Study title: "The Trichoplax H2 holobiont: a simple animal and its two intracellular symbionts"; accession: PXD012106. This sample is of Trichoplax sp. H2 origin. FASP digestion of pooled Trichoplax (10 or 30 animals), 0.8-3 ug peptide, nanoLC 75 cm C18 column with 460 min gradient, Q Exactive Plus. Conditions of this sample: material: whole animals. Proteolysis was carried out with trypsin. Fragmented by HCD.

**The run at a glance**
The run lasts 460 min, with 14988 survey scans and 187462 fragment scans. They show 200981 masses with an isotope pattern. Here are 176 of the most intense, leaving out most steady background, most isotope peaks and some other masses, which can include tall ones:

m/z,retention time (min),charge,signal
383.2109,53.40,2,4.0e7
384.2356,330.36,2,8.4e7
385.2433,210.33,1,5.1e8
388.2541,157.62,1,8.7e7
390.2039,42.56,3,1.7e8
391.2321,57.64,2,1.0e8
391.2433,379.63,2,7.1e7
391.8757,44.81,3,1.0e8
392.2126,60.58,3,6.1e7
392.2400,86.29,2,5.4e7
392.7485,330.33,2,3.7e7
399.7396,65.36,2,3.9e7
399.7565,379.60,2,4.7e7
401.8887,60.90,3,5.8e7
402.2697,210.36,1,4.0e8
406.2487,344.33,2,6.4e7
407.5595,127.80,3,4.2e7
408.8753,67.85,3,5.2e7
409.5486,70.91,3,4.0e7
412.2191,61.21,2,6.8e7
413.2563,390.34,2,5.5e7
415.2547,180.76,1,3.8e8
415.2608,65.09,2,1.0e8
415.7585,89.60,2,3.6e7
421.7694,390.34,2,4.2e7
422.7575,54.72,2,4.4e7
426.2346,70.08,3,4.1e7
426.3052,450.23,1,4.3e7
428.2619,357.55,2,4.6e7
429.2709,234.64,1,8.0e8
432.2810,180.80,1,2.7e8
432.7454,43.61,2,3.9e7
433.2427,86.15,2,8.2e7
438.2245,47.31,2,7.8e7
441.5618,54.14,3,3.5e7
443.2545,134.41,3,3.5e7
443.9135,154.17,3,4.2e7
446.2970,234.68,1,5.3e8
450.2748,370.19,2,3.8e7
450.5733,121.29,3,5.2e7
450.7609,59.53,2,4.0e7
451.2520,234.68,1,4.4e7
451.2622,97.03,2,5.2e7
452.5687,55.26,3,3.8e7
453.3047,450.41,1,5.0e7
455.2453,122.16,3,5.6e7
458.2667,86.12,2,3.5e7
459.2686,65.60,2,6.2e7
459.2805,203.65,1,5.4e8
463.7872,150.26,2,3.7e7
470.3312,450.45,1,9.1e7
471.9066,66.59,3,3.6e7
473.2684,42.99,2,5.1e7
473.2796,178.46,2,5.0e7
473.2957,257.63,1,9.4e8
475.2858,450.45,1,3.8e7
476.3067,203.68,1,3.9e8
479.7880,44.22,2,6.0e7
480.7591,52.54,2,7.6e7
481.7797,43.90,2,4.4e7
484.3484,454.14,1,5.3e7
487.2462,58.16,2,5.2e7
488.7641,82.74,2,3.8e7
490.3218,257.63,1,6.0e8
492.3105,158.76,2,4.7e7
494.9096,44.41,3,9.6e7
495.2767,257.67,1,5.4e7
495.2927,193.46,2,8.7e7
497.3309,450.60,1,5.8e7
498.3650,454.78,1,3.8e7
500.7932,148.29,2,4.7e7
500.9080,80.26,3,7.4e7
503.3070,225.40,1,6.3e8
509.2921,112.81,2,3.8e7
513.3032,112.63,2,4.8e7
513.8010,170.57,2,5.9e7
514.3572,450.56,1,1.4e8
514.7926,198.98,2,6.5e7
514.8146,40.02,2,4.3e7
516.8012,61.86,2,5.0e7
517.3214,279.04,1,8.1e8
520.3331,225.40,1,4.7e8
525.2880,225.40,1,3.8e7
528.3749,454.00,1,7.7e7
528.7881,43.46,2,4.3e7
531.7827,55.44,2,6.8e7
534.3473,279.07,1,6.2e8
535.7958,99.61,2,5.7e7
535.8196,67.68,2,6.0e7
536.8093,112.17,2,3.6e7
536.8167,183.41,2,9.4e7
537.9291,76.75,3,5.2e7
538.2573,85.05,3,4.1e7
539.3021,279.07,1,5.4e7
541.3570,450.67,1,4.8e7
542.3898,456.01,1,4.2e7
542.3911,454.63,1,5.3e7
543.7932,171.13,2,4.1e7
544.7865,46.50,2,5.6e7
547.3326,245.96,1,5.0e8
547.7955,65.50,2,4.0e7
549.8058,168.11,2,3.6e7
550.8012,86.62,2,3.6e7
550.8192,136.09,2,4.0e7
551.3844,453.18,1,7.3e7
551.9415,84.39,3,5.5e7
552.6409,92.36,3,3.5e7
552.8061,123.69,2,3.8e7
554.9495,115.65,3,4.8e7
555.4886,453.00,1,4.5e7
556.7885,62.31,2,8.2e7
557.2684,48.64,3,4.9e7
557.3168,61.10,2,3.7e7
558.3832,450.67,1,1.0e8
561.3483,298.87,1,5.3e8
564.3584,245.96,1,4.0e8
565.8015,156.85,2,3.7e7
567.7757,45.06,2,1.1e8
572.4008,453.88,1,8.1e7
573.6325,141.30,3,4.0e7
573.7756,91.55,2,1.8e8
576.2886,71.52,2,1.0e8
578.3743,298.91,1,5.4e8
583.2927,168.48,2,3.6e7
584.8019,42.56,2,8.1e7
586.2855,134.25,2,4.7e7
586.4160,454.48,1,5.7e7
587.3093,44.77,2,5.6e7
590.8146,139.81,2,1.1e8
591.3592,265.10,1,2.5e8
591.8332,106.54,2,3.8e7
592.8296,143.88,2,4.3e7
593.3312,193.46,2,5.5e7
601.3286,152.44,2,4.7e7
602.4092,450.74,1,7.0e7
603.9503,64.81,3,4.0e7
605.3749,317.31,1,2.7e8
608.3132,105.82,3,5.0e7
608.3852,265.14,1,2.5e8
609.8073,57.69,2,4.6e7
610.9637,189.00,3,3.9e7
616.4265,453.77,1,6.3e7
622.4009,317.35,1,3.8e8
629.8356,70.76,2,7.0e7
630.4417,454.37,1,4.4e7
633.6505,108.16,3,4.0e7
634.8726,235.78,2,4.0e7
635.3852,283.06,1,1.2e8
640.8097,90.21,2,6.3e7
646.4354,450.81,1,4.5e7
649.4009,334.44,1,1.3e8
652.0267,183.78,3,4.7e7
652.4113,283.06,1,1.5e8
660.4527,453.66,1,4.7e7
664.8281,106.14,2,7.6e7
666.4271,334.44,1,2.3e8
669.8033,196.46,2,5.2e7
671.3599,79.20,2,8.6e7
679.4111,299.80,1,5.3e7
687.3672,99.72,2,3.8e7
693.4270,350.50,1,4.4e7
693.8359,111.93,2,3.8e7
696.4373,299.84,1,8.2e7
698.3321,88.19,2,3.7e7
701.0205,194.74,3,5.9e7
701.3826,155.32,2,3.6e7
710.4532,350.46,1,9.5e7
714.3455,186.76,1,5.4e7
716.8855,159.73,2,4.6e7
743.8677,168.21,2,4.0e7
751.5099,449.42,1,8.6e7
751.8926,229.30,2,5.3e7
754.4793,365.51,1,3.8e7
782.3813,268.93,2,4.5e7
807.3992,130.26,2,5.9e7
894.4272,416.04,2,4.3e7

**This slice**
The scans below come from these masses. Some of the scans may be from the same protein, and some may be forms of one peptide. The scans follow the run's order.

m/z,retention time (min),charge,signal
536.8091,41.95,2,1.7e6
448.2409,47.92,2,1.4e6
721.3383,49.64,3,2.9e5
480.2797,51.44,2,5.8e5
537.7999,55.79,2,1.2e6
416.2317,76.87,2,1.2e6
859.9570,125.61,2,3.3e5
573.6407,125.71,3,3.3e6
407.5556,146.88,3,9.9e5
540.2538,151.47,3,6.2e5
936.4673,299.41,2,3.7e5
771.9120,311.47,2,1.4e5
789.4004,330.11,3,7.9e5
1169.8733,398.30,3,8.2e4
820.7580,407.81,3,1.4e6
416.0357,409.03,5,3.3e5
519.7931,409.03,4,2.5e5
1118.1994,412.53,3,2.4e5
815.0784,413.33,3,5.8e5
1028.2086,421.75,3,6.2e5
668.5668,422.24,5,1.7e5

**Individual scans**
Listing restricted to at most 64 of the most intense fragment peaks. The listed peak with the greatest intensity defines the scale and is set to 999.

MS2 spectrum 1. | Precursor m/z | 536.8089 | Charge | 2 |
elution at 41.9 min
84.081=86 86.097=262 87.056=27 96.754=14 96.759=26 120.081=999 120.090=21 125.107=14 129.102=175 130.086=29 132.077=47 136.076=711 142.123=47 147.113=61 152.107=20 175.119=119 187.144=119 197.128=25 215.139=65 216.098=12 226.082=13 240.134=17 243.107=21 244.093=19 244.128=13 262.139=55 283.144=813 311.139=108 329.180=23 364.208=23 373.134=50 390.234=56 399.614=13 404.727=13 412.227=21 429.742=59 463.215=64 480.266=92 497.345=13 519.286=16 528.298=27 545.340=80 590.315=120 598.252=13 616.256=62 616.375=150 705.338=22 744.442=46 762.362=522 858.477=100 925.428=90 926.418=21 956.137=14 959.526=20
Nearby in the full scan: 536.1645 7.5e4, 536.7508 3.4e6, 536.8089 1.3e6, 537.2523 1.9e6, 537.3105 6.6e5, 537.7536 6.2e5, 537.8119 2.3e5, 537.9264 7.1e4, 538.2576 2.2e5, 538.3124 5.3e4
Peptide: LTNQAELKR
Assignment confidence: 99%
Other contenders: n/a
From: 26S proteasome non-ATPase regulatory subunit 6 (TRIADDRAFT_18564, B3RI98, Trichoplax adhaerens)
Assignments: 175.119 = y1, 545.340 = y4, 616.375 = y5, 744.442 = y6, 858.477 = y7, 429.742 = y7++, 959.526 = y8, 480.266 = y8++, 215.139 = b2, 329.180 = b3, 364.208 = y6-NH3++, 197.128 = b2-H2O, 187.144 = a2, 528.298 = precursor-NH3++, 84.081 = immonium K-NH3, 86.097 = immonium L/I, 87.056 = immonium N
Looks chimeric with: FYGDAEKDK (2+, m/z 536.75): 147.113 = y1, 262.139 = y2, 311.139 = b2, 390.234 = y3, 590.315 = y5, 705.338 = y6, 762.362 = y7, 925.428 = y8

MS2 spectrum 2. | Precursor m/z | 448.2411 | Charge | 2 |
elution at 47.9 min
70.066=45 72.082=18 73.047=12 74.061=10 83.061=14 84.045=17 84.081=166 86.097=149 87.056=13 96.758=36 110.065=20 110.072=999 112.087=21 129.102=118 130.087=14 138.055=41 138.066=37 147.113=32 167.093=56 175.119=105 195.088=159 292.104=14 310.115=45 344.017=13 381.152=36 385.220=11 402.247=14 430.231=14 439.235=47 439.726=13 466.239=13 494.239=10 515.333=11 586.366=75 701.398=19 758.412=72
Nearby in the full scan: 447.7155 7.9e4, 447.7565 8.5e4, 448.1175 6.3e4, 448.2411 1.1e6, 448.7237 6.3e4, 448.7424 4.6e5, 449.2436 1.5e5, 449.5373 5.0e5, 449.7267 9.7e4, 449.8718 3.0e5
Peptide: HGDALLNR
Assignment confidence: 99%
Other contenders: n/a
From: 26S proteasome non-ATPase regulatory subunit 6 (TRIADDRAFT_18564, B3RI98, Trichoplax adhaerens)
Assignments: 175.119 = y1, 402.247 = y3, 515.333 = y4, 586.366 = y5, 701.398 = y6, 758.412 = y7, 195.088 = b2, 310.115 = b3, 381.152 = b4, 494.239 = b5, 385.220 = y3-NH3, 292.104 = b3-H2O, 167.093 = a2, 466.239 = a5, 439.235 = precursor-H2O++, 439.726 = precursor-NH3++, 86.097 = immonium L/I, 87.056 = immonium N, 110.072 = immonium H, 112.087 = immonium R-NH3

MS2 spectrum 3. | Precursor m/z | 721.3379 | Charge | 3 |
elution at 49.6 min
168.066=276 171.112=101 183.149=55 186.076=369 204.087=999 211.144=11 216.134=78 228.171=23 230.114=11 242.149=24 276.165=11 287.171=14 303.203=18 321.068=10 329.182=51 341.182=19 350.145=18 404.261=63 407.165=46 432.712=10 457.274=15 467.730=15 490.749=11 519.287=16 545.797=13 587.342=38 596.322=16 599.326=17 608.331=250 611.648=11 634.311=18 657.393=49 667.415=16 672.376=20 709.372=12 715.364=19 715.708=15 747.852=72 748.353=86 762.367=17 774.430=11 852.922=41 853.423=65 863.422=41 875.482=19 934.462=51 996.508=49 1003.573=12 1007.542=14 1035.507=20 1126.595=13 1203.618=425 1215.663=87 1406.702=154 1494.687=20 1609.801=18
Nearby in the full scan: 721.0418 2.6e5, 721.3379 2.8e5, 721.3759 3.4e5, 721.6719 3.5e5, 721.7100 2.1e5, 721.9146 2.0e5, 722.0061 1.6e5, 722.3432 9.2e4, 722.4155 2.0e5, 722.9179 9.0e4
Peptide: not identified
Seems to contain ions of: VKPDKTGVVTDGVK (2+, m/z 721.91): 228.171 = b2, 303.203 = y3, 774.430 = y8, 875.482 = y9, 1003.573 = y10, 1215.663 = y12

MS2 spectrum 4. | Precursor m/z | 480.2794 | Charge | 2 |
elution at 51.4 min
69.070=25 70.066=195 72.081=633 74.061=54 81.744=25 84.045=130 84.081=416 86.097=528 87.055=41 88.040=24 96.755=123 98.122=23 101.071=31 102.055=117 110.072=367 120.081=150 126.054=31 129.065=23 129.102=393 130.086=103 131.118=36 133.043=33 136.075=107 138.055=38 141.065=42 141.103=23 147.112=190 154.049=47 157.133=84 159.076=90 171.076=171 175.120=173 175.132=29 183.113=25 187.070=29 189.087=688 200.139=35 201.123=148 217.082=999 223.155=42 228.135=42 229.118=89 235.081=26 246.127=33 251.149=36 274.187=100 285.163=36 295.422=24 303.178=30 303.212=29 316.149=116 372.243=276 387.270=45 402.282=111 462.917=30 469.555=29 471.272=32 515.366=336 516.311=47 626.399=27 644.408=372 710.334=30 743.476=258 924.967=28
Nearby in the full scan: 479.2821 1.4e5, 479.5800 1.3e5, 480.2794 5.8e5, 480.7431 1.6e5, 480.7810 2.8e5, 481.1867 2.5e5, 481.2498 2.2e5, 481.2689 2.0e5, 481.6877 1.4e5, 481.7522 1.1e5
Peptide: SEVELVRK
Assignment confidence: 99%
Other contenders: n/a
From: GMP reductase (TRIADDRAFT_63276, B3RVD3, Trichoplax adhaerens)
Assignments: 147.112 = y1, 303.212 = y2, 402.282 = y3, 515.366 = y4, 644.408 = y5, 743.476 = y6, 372.243 = y6++, 217.082 = b2, 316.149 = b3, 129.102 = y1-H2O, 130.086 = y1-NH3, 626.399 = y5-H2O, 189.087 = a2, 471.272 = precursor-H2O++, 201.123 = internal-EV-CO, 229.118 = internal-EV, 72.081 = immonium V, 84.045 = immonium E-H2O, 84.081 = immonium K-NH3, 86.097 = immonium L/I, 102.055 = immonium E

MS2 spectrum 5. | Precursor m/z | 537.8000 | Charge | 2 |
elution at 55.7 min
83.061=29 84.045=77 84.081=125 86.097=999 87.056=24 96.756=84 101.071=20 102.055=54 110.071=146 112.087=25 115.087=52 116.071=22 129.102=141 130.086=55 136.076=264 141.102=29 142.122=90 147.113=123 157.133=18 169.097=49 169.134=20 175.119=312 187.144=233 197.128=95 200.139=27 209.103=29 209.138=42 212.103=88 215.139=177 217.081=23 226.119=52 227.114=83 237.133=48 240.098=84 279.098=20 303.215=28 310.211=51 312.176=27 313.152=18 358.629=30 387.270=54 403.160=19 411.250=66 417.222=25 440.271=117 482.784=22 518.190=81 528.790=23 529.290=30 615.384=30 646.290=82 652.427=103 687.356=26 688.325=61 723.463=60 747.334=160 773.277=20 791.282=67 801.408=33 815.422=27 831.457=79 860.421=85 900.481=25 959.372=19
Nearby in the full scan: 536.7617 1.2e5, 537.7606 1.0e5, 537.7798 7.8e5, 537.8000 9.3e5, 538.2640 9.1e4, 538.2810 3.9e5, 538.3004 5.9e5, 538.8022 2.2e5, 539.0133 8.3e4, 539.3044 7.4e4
Peptide: SRSEVELVR
Assignment confidence: 95%
Other contenders: n/a
From: GMP reductase (TRIADDRAFT_63276, B3RVD3, Trichoplax adhaerens)
Assignments: 175.119 = y1, 387.270 = y3, 615.384 = y5, 831.457 = y7, 688.325 = b6, 801.408 = b7, 900.481 = b8, 227.114 = b2-NH3, 528.790 = precursor-H2O++, 529.290 = precursor-NH3++, 84.045 = immonium E-H2O, 86.097 = immonium L/I, 102.055 = immonium E, 112.087 = immonium R-NH3

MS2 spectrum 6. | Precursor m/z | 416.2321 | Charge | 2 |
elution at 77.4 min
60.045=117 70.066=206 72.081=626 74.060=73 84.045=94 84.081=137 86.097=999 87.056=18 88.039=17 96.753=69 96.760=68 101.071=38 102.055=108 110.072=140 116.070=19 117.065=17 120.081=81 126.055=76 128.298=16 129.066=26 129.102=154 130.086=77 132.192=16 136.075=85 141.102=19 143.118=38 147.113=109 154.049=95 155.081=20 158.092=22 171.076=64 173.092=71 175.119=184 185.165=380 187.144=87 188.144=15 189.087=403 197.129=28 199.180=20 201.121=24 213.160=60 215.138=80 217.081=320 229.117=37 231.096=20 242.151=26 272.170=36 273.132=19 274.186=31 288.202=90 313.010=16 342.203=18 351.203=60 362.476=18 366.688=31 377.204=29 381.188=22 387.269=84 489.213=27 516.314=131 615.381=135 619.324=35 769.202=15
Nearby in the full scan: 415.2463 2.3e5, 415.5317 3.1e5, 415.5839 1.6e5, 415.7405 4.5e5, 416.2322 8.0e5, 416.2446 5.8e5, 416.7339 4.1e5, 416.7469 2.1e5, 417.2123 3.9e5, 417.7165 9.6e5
Against scan 4, this peptide measures about 128.09 Da lighter. Shared peaks include that scan's b2. Moved by the same mass: scan 4's y2 to 175.119 (y1 here), y3 to 274.186 (y2 here), y4 to 387.269 (y3 here), y5 to 516.314 (y4 here), y6 to 615.381 (y5 here).
Peptide: SEVELVR
Assignment confidence: 98%
Other contenders: n/a
From: GMP reductase (TRIADDRAFT_63276, B3RVD3, Trichoplax adhaerens)
Assignments: 175.119 = y1, 274.186 = y2, 387.269 = y3, 516.314 = y4, 615.381 = y5, 217.081 = b2, 158.092 = y1-NH3, 60.045 = a1, 189.087 = a2, 185.165 = internal-LV-CO, 201.121 = internal-EV-CO, 213.160 = internal-LV, 229.117 = internal-EV, 342.203 = internal-VEL, 72.081 = immonium V, 84.045 = immonium E-H2O, 86.097 = immonium L/I, 102.055 = immonium E

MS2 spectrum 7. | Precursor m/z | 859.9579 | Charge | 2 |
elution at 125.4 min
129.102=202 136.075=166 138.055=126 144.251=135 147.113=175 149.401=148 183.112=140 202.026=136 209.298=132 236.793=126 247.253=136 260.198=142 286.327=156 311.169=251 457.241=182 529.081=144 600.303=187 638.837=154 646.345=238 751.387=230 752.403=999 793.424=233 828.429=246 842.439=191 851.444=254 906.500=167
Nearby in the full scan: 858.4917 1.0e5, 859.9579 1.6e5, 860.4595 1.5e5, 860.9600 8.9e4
Peptide: VTQQLNEIFKQNEK
Assignment confidence: 90%
Other contenders: n/a
From: GMP reductase (TRIADDRAFT_63276, B3RVD3, Trichoplax adhaerens)
Assignments: 147.113 = y1, 646.345 = y5, 793.424 = y6, 906.500 = y7, 457.241 = b4, 129.102 = y1-H2O, 751.387 = y12-NH3++, 183.112 = b2-H2O, 311.169 = b3-H2O, 851.444 = precursor-NH3++

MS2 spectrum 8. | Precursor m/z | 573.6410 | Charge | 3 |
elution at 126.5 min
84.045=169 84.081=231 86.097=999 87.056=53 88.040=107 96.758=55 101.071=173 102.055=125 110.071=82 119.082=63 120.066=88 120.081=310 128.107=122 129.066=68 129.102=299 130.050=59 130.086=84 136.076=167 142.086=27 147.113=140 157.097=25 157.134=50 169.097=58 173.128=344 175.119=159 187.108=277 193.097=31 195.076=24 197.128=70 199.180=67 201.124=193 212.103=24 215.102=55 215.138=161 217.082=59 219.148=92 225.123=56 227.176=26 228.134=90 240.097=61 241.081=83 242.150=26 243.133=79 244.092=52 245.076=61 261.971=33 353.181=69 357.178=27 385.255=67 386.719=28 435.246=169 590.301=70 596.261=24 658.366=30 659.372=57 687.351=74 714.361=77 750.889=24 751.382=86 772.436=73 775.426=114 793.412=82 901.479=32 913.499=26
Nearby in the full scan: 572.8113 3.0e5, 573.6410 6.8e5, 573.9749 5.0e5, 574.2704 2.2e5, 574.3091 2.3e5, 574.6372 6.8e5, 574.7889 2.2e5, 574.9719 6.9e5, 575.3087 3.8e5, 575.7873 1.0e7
Peptide: VTQQLNEIFKQNEK
Assignment confidence: 60%
Other contenders: n/a
From: GMP reductase (TRIADDRAFT_63276, B3RVD3, Trichoplax adhaerens), if the peptide is right
Assignments: 147.113 = y1, 793.412 = y6, 201.124 = b2, 129.102 = y1-H2O, 130.086 = y1-NH3, 687.351 = y11-NH3++, 750.889 = y12-H2O++, 751.382 = y12-NH3++, 173.128 = a2, 357.178 = internal-LNE, 84.045 = immonium E-H2O, 84.081 = immonium K-NH3, 86.097 = immonium L/I, 87.056 = immonium N, 101.071 = immonium Q, 102.055 = immonium E, 120.081 = immonium F

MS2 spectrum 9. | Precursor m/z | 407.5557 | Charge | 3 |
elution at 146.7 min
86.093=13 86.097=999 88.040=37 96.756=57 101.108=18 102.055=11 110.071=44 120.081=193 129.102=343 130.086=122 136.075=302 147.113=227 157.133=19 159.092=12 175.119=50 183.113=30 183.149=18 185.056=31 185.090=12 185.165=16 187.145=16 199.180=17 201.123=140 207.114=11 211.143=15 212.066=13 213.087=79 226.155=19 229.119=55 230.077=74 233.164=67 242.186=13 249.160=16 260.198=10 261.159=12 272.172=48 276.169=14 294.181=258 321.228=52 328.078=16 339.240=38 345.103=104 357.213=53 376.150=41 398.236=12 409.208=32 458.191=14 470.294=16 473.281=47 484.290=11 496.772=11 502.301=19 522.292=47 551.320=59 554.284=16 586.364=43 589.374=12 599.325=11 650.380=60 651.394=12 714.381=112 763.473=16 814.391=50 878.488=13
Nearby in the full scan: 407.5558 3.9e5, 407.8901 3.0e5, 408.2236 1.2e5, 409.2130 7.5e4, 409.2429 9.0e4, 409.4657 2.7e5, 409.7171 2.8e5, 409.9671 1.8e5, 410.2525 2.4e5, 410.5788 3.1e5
Peptide: IDNDIKLDFK
Assignment confidence: 99%
Other contenders: n/a
From: GMP reductase (TRIADDRAFT_63276, B3RVD3, Trichoplax adhaerens)
Assignments: 147.113 = y1, 294.181 = y2, 409.208 = y3, 522.292 = y4, 650.380 = y5, 763.473 = y6, 878.488 = y7, 496.772 = y8++, 554.284 = y9++, 229.119 = b2, 458.191 = b4, 129.102 = y1-H2O, 130.086 = y1-NH3, 276.169 = y2-H2O, 201.123 = a2, 230.077 = internal-DN, 242.186 = internal-IK, 345.103 = internal-DND, 357.213 = internal-DIK, 470.294 = internal-DIKL, 86.097 = immonium L/I, 88.040 = immonium D, 101.108 = immonium K, 120.081 = immonium F

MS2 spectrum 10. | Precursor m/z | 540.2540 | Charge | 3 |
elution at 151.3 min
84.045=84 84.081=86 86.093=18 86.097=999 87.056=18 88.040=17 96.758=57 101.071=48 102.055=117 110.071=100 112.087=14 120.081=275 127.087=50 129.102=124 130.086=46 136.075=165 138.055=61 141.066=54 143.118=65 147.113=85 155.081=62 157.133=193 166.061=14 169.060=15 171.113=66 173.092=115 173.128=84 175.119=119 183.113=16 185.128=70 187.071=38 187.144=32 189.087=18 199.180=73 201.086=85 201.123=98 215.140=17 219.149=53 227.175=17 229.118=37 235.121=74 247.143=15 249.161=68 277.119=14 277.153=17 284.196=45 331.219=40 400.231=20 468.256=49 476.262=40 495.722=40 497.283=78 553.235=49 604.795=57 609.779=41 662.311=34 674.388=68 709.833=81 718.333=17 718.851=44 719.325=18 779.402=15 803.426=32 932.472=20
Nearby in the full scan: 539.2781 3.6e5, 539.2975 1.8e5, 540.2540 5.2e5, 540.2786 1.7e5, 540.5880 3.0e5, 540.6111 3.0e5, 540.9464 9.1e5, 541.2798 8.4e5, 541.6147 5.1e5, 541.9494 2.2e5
Peptide: AESLLDEGGDWDRR
Assignment confidence: 90%
Other contenders: n/a
From: 26S proteasome non-ATPase regulatory subunit 6 (TRIADDRAFT_18564, B3RI98, Trichoplax adhaerens)
Assignments: 175.119 = y1, 331.219 = y2, 495.722 = y8++, 553.235 = y9++, 609.779 = y10++, 709.833 = y12++, 201.086 = b2, 173.092 = a2, 84.045 = immonium E-H2O, 86.097 = immonium L/I, 88.040 = immonium D, 102.055 = immonium E, 112.087 = immonium R-NH3

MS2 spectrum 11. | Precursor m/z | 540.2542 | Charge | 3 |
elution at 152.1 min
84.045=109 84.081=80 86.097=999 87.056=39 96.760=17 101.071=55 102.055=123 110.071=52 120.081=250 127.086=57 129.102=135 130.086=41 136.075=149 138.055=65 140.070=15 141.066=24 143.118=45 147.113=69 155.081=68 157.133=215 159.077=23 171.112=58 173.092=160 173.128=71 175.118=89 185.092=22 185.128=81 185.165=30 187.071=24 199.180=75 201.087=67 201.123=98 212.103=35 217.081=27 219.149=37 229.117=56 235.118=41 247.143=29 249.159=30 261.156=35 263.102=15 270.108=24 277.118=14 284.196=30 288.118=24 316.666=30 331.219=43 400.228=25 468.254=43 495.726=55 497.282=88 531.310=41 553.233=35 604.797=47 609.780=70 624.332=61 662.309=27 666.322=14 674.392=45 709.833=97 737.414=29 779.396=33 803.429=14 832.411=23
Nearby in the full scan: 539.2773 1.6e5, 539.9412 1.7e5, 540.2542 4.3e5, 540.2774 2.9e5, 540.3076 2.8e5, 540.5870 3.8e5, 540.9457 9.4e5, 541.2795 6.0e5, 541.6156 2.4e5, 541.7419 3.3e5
Same precursor as scan 10. Shared peaks include that scan's b2, y1, y2, y8++, y9++, y10++ and y12++.
Peptide: AESLLDEGGDWDRR
Assignment confidence: 99%
Other contenders: n/a
From: 26S proteasome non-ATPase regulatory subunit 6 (TRIADDRAFT_18564, B3RI98, Trichoplax adhaerens)
Assignments: 175.118 = y1, 331.219 = y2, 316.666 = y4++, 495.726 = y8++, 553.233 = y9++, 609.780 = y10++, 666.322 = y11++, 709.833 = y12++, 201.087 = b2, 288.118 = b3, 270.108 = b3-H2O, 173.092 = a2, 84.045 = immonium E-H2O, 86.097 = immonium L/I, 102.055 = immonium E

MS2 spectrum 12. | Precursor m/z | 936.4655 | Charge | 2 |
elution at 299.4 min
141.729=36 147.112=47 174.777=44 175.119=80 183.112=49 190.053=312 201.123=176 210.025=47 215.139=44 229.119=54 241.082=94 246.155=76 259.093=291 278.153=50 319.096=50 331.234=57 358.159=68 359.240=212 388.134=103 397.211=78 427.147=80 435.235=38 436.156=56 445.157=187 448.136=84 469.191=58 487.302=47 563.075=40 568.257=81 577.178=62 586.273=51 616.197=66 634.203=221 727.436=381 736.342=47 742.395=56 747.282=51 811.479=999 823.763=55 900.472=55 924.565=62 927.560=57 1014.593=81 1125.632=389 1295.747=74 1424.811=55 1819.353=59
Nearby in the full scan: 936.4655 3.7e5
Peptide: (ac)-M(ox)EEEGLSNIPNLQIAR
Assignment confidence: 99%
Other contenders: n/a
From: 26S proteasome non-ATPase regulatory subunit 6 (TRIADDRAFT_18564, B3RI98, Trichoplax adhaerens)
Assignments: 175.119 = y1, 246.155 = y2, 359.240 = y3, 487.302 = y4, 811.479 = y7, 924.565 = y8, 1125.632 = y10, 1295.747 = y12, 190.053 = b1, 319.096 = b2, 448.136 = b3, 577.178 = b4, 634.203 = b5, 747.282 = b6, 616.197 = b5-H2O, 183.112 = internal-LS-H2O, 201.123 = internal-LS, 241.082 = internal-EE-H2O, 259.093 = internal-EE, 388.134 = internal-EEE, 445.157 = internal-EEEG

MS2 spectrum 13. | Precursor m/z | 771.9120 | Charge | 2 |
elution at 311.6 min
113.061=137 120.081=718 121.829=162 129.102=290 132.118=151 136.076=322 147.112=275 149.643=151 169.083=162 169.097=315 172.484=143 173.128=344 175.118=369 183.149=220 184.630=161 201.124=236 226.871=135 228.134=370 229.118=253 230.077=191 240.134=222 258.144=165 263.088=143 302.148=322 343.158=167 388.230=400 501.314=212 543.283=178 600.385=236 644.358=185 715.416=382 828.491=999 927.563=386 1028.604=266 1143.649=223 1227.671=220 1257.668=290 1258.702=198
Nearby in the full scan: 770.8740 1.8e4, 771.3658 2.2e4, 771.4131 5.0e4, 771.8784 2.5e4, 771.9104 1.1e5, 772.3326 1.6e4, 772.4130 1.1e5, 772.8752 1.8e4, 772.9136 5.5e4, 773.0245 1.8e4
Peptide: GDINDTVLDVLGGVR
Assignment confidence: 99%
Other contenders: n/a
From: GMP reductase (TRIADDRAFT_63276, B3RVD3, Trichoplax adhaerens)
Assignments: 175.118 = y1, 388.230 = y4, 501.314 = y5, 600.385 = y6, 715.416 = y7, 828.491 = y8, 927.563 = y9, 1028.604 = y10, 1143.649 = y11, 1257.668 = y12, 258.144 = a3, 228.134 = internal-LGG

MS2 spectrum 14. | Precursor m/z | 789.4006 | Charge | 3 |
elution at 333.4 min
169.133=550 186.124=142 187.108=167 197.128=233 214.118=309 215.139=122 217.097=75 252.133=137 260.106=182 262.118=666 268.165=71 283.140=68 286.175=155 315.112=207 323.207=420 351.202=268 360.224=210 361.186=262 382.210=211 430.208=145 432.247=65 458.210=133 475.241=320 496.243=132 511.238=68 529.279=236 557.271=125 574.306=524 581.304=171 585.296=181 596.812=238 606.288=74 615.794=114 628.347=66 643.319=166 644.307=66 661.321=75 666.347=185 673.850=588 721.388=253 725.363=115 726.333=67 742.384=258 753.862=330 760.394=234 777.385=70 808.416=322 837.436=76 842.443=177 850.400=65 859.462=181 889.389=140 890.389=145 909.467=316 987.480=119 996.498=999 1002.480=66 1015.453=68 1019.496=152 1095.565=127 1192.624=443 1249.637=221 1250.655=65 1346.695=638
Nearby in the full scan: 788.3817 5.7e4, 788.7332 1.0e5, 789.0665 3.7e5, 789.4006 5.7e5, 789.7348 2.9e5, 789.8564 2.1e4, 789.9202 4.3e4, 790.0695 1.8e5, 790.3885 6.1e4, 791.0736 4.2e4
Peptide: no reliable match

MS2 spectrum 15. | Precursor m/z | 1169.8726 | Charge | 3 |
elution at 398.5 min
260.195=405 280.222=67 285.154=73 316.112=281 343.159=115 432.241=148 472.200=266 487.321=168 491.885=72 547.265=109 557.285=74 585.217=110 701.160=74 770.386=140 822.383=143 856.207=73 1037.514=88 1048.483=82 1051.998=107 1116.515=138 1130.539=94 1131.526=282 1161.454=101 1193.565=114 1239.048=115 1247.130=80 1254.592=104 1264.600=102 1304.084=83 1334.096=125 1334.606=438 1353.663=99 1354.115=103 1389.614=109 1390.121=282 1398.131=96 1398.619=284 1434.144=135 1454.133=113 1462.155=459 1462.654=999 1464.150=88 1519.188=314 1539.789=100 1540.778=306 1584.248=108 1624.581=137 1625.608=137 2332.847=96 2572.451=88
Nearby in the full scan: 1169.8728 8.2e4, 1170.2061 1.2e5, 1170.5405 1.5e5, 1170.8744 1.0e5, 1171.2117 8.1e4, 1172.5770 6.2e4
Peptide: GVADEIGAQC(cam)YLEC(cam)SSLDGEGRYEVFDQVIK
Assignment confidence: 90%
Other contenders: n/a
From: Uncharacterized protein (TRIADDRAFT_18429, B3RK40, Trichoplax adhaerens)
Assignments: 260.195 = y2, 487.321 = y4, 770.386 = y13++, 1334.096 = y22++, 1398.131 = y23++, 1462.155 = y25++, 343.159 = b4, 472.200 = b5, 316.112 = internal-ADE, 1462.654 = y25++ 13C

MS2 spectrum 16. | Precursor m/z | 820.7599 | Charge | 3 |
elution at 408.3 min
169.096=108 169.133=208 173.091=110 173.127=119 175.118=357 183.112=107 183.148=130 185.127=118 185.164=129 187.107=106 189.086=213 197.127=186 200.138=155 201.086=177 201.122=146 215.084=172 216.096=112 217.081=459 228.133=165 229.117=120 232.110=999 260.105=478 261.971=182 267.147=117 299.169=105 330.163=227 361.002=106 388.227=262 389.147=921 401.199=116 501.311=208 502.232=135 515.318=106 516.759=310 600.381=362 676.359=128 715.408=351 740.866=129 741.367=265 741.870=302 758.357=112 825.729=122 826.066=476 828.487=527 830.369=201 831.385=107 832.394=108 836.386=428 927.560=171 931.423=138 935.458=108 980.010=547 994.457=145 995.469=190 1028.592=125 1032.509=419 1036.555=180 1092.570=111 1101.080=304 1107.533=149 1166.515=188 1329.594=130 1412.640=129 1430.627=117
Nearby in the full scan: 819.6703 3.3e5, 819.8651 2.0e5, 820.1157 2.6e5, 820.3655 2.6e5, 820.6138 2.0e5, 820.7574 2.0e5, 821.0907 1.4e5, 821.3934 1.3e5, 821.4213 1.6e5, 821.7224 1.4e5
Relative to scan 13, the neutral mass is about 917.45 Da heavier. Recurring here: that scan's y1, y4, y5, y6, y7, y8, y9 and y10.
Peptide: C(cam)VEIPYRGDINDTVLDVLGGVR
Assignment confidence: 99%
Other contenders: n/a
From: GMP reductase (TRIADDRAFT_63276, B3RVD3, Trichoplax adhaerens)
Assignments: 175.118 = y1, 388.227 = y4, 501.311 = y5, 600.381 = y6, 715.408 = y7, 828.487 = y8, 927.560 = y9, 1028.592 = y10, 980.010 = y18++, 1036.555 = y19++, 1101.080 = y20++, 260.105 = b2, 389.147 = b3, 502.232 = b4, 1092.570 = y20-NH3++, 758.357 = b13-H2O++, 232.110 = a2, 173.127 = internal-TV-CO, 183.112 = internal-TV-H2O, 189.086 = internal-DT-CO, 200.138 = internal-IN-CO, 201.122 = internal-TV, 217.081 = internal-DT, 228.133 = internal-IN, 229.117 = internal-VE

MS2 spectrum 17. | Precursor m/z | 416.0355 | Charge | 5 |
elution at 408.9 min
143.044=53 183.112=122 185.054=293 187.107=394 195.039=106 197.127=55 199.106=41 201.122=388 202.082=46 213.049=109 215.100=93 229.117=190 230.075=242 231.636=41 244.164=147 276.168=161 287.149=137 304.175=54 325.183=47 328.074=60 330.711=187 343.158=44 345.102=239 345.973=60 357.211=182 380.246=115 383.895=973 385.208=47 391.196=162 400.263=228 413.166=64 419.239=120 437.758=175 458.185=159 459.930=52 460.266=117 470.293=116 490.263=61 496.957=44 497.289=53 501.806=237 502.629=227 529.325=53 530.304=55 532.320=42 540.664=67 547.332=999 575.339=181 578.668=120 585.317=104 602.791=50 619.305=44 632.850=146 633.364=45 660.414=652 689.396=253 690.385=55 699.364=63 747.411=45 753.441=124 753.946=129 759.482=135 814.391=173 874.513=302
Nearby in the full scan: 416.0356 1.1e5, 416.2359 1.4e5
Peptide: IDNDIKLDFKDVLFRPK
Assignment confidence: 99%
Other contenders: n/a
From: GMP reductase (TRIADDRAFT_63276, B3RVD3, Trichoplax adhaerens)
Assignments: 244.164 = y2, 400.263 = y3, 547.332 = y4, 660.414 = y5, 330.711 = y5++, 759.482 = y6, 380.246 = y6++, 874.513 = y7, 437.758 = y7++, 501.806 = y8++, 575.339 = y9++, 383.895 = y9+++, 632.850 = y10++, 689.396 = y11++, 459.930 = y11+++, 753.441 = y12++, 502.629 = y12+++, 578.668 = y14+++, 229.117 = b2, 343.158 = b3, 458.185 = b4, 699.364 = b6, 529.325 = y4-H2O, 530.304 = y4-NH3, 201.122 = a2, 187.107 = internal-DV-CO, 202.082 = internal-DN-CO, 215.100 = internal-DV, 230.075 = internal-DN, 276.168 = internal-FK, 304.175 = internal-FR, 345.102 = internal-DND, 357.211 = internal-DIK, 391.196 = internal-DFK, 470.293 = internal-DIKL, 490.263 = internal-FKDV, 753.946 = y12++ 13C

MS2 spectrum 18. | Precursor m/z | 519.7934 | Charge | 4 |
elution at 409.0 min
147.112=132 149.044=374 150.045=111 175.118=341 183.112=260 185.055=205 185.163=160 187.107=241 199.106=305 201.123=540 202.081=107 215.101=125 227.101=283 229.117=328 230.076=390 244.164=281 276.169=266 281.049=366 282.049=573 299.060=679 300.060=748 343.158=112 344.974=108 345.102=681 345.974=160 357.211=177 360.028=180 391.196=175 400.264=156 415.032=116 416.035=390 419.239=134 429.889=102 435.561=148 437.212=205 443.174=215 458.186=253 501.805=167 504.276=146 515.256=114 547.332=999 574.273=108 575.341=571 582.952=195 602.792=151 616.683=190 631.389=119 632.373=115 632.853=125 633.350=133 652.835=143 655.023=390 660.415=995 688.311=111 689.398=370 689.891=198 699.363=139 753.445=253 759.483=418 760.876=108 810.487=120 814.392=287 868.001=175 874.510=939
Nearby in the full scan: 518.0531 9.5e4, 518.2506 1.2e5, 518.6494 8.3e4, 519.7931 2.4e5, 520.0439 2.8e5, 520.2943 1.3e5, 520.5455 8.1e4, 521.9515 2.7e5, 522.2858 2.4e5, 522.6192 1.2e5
The same neutral mass as scan 17, at another charge and at about the same time. Recurring here: that scan's y5, y6, y7, y8++, y9++, y10++, y11++ and y12++.
Peptide: IDNDIKLDFKDVLFRPK
Assignment confidence: 99%
Other contenders: n/a
From: GMP reductase (TRIADDRAFT_63276, B3RVD3, Trichoplax adhaerens)
Assignments: 147.112 = y1, 244.164 = y2, 400.264 = y3, 547.332 = y4, 660.415 = y5, 759.483 = y6, 874.510 = y7, 501.805 = y8++, 575.341 = y9++, 632.853 = y10++, 689.398 = y11++, 753.445 = y12++, 616.683 = y15+++, 655.023 = y16+++, 229.117 = b2, 343.158 = b3, 458.186 = b4, 699.363 = b6, 201.123 = a2, 187.107 = internal-DV-CO, 202.081 = internal-DN-CO, 215.101 = internal-DV, 230.076 = internal-DN, 276.169 = internal-FK, 345.102 = internal-DND, 357.211 = internal-DIK, 391.196 = internal-DFK, 504.276 = internal-KLDF, 633.350 = y10++ 13C

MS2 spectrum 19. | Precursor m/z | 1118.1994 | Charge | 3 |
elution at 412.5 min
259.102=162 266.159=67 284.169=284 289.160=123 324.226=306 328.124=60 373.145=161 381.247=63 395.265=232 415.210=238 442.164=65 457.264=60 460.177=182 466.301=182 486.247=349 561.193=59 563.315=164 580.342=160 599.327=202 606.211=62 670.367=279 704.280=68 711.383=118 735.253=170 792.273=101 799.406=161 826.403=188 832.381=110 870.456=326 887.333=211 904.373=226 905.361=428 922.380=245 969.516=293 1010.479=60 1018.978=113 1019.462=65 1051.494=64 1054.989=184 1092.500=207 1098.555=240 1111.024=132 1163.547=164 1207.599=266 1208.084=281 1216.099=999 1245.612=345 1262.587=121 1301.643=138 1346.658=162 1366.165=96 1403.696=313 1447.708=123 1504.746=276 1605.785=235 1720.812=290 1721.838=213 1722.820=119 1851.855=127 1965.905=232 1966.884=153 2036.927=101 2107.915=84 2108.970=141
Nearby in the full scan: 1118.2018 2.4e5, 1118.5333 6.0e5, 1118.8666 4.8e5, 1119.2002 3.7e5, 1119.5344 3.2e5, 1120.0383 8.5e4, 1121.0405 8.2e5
Peptide: NSGNSYEGIPIIAANMDTTGTFEVAEALAMHK
Assignment confidence: 99%
Other contenders: n/a
From: GMP reductase (TRIADDRAFT_63276, B3RVD3, Trichoplax adhaerens)
Assignments: 284.169 = y2, 415.210 = y3, 486.247 = y4, 599.327 = y5, 670.367 = y6, 799.406 = y7, 870.456 = y8, 969.516 = y9, 1098.555 = y10, 1346.658 = y12, 1403.696 = y13, 1504.746 = y14, 1605.785 = y15, 1720.812 = y16, 1851.855 = y17, 1965.905 = y18, 2036.927 = y19, 1018.978 = y19++, 1111.024 = y21++, 1216.099 = y23++, 259.102 = b3, 373.145 = b4, 460.177 = b5, 922.380 = b9, 1245.612 = b12, 2107.915 = b21, 266.159 = y2-H2O, 1207.599 = y23-NH3++, 442.164 = b5-H2O, 606.211 = b6-NH3, 735.253 = b7-NH3, 792.273 = b8-NH3, 904.373 = b9-H2O, 905.361 = b9-NH3, 324.226 = internal-IPI, 381.247 = internal-GIPI, 395.265 = internal-PIIA, 466.301 = internal-PIIAA, 580.342 = internal-PIIAAN

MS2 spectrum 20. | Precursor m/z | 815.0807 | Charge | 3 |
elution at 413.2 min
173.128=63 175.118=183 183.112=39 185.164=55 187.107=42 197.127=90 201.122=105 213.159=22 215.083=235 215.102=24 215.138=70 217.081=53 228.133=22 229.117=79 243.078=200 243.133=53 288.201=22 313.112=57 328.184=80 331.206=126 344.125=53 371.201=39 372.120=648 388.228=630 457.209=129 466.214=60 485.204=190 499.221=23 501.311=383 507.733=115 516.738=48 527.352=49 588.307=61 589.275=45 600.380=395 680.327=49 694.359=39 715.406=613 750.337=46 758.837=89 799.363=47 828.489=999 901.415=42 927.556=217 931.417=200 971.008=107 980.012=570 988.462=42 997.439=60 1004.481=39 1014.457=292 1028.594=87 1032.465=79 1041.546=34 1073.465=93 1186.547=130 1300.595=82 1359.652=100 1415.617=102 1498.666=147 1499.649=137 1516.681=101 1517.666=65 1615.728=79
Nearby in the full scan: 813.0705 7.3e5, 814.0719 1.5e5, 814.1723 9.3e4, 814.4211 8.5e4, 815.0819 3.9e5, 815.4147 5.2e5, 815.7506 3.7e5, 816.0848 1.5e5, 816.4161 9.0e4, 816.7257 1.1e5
Compared with scan 16, this peptide measures about 17.04 Da lighter. Shared peaks include that scan's y1, y4, y5, y6, y7, y8, y9 and y18++. Moved by the same mass: that scan's b4 to 485.204.
Peptide: C(pyrocam)VEIPYRGDINDTVLDVLGGVR
Assignment confidence: 75%
Other contenders: n/a
From: GMP reductase (TRIADDRAFT_63276, B3RVD3, Trichoplax adhaerens), if the peptide is right
Assignments: 175.118 = y1, 331.206 = y3, 388.228 = y4, 501.311 = y5, 600.380 = y6, 715.406 = y7, 828.489 = y8, 927.556 = y9, 980.012 = y18++, 243.078 = b2, 372.120 = b3, 485.204 = b4, 901.415 = b7, 1073.465 = b9, 1186.547 = b10, 1300.595 = b11, 1415.617 = b12, 758.837 = b13++, 1615.728 = b14, 371.201 = y4-NH3, 971.008 = y18-H2O++, 1498.666 = b13-H2O, 1499.649 = b13-NH3, 799.363 = b14-H2O++, 215.083 = a2, 344.125 = a3, 457.209 = a4, 173.128 = internal-TV-CO, 183.112 = internal-TV-H2O, 185.164 = internal-VL-CO, 187.107 = internal-DV-CO, 201.122 = internal-TV, 213.159 = internal-VL, 215.102 = internal-DV, 215.138 = internal-EI-CO, 217.081 = internal-DT, 228.133 = internal-IN, 229.117 = internal-VE, 243.133 = internal-EI, 328.184 = internal-VLD

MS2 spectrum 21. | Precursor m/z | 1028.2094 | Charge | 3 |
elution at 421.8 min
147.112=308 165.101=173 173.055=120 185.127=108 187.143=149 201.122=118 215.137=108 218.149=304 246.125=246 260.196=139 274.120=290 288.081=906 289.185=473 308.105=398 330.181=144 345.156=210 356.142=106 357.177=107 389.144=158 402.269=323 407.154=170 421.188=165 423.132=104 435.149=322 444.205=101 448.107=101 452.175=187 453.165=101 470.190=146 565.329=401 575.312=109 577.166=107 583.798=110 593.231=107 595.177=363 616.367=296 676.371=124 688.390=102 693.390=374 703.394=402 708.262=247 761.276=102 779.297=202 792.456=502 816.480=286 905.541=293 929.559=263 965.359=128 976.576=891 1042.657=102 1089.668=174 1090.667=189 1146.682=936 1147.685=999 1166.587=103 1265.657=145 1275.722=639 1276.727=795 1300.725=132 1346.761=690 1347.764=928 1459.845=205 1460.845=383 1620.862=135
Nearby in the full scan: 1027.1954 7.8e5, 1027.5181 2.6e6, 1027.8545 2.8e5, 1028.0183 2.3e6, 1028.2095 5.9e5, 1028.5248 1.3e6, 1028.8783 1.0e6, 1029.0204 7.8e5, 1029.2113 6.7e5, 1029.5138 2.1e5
Peptide: YPNHTVIAGNVVTGEMVEELILSGADIIK
Assignment confidence: 90%
Other contenders: n/a
From: GMP reductase (TRIADDRAFT_63276, B3RVD3, Trichoplax adhaerens)
Assignments: 147.112 = y1, 260.196 = y2, 187.143 = y3++, 616.367 = y6, 703.394 = y7, 816.480 = y8, 929.559 = y9, 1300.725 = y12, 1166.587 = b11, 583.798 = b11++, 1265.657 = b12
Looks chimeric with: DGDFC(cam)LAEGIAIVQYLAAK (2+, m/z 1027.52): 173.055 = b2, 218.149 = y2, 288.081 = b3, 289.185 = y3, 402.269 = y4, 435.149 = b4, 565.329 = y5, 595.177 = b5, 693.390 = y6, 708.262 = b6, 779.297 = b7, 792.456 = y7, 905.541 = y8, 965.359 = b9, 976.576 = y9, 1089.668 = y10, 1146.682 = y11, 1275.722 = y12, 1346.761 = y13, 1459.845 = y14

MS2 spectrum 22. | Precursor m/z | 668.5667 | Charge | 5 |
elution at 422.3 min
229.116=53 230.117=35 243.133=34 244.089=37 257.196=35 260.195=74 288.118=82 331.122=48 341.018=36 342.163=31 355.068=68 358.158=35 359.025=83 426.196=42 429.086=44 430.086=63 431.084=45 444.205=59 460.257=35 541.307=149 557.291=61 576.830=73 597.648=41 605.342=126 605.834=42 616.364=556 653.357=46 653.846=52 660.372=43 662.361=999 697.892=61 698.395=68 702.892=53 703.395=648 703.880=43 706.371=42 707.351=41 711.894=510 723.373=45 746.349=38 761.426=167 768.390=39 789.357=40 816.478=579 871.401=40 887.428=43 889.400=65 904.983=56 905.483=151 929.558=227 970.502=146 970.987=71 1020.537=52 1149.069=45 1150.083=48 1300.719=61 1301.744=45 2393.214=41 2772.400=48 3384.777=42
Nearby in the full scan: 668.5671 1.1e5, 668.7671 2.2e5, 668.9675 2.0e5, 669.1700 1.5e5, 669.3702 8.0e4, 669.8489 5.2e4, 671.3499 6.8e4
Compared with scan 21, this peptide measures about 256.19 Da heavier. Shared peaks include scan 21's y2, y6, y7, y8, y9 and y12. Moved by the same mass, divided by the ion's charge: scan 21's b11++ to 711.894 (b13++ here).
Peptide: KKYPNHTVIAGNVVTGEMVEELILSGADIIK
Assignment confidence: 99%
Other contenders: n/a
From: GMP reductase (TRIADDRAFT_63276, B3RVD3, Trichoplax adhaerens)
Assignments: 260.195 = y2, 616.364 = y6, 703.395 = y7, 816.478 = y8, 929.558 = y9, 1300.719 = y12, 257.196 = b2, 541.307 = b9++, 576.830 = b10++, 605.342 = b11++, 662.361 = b12++, 711.894 = b13++, 761.426 = b14++, 904.983 = b17++, 970.502 = b18++, 723.373 = b20+++, 1149.069 = b21++, 653.357 = b12-H2O++, 653.846 = b12-NH3++, 702.892 = b13-H2O++, 2393.214 = b22-NH3, 229.116 = internal-VE, 243.133 = internal-EL, 288.118 = internal-TGE, 331.122 = internal-SGAD, 358.158 = internal-VEE

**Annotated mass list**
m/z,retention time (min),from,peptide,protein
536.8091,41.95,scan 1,LTNQAELKR,26S proteasome non-ATPase regulatory subunit 6 (B3RI98)
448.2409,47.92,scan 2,HGDALLNR,26S proteasome non-ATPase regulatory subunit 6 (B3RI98)
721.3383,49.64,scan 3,not assigned,-
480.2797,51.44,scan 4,SEVELVRK,GMP reductase (B3RVD3)
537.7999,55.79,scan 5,SRSEVELVR,GMP reductase (B3RVD3)
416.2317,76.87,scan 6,SEVELVR,GMP reductase (B3RVD3)
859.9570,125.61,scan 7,VTQQLNEIFKQNEK,GMP reductase (B3RVD3)
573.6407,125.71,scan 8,VTQQLNEIFKQNEK (uncertain),"GMP reductase (B3RVD3), if the peptide is right"
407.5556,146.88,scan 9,IDNDIKLDFK,GMP reductase (B3RVD3)
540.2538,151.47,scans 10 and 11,AESLLDEGGDWDRR,26S proteasome non-ATPase regulatory subunit 6 (B3RI98)
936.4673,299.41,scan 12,(ac)-M(ox)EEEGLSNIPNLQIAR,26S proteasome non-ATPase regulatory subunit 6 (B3RI98)
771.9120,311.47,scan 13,GDINDTVLDVLGGVR,GMP reductase (B3RVD3)
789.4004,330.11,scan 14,not assigned,-
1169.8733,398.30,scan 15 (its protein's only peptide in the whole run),GVADEIGAQC(cam)YLEC(cam)SSLDGEGRYEVFDQVIK,Uncharacterized protein (B3RK40) (rests on one peptide)
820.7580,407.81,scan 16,C(cam)VEIPYRGDINDTVLDVLGGVR,GMP reductase (B3RVD3)
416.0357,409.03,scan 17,IDNDIKLDFKDVLFRPK,GMP reductase (B3RVD3)
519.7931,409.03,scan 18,IDNDIKLDFKDVLFRPK,GMP reductase (B3RVD3)
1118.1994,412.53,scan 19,NSGNSYEGIPIIAANMDTTGTFEVAEALAMHK,GMP reductase (B3RVD3)
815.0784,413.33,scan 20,C(pyrocam)VEIPYRGDINDTVLDVLGGVR (uncertain),"GMP reductase (B3RVD3), if the peptide is right"
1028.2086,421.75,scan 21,YPNHTVIAGNVVTGEMVEELILSGADIIK,GMP reductase (B3RVD3)
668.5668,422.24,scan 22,KKYPNHTVIAGNVVTGEMVEELILSGADIIK,GMP reductase (B3RVD3)

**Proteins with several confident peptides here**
- Scans 1, 2, 10, 11 and 12: 4 peptides of 26S proteasome non-ATPase regulatory subunit 6 (TRIADDRAFT_18564, B3RI98, Trichoplax adhaerens). These scans cover residues 1-16, 72-80, 161-174 and 369-376 of its 386 residues.
- Scans 4, 5, 6, 7, 9, 13, 16, 17, 18, 19, 21 and 22: 11 peptides of GMP reductase (TRIADDRAFT_63276, B3RVD3, Trichoplax adhaerens). These scans cover residues 4-20, 26-35, 40-71, 147-177, 292-313 and 336-349 of its 349 residues. Scans 8 and 20 may belong here too.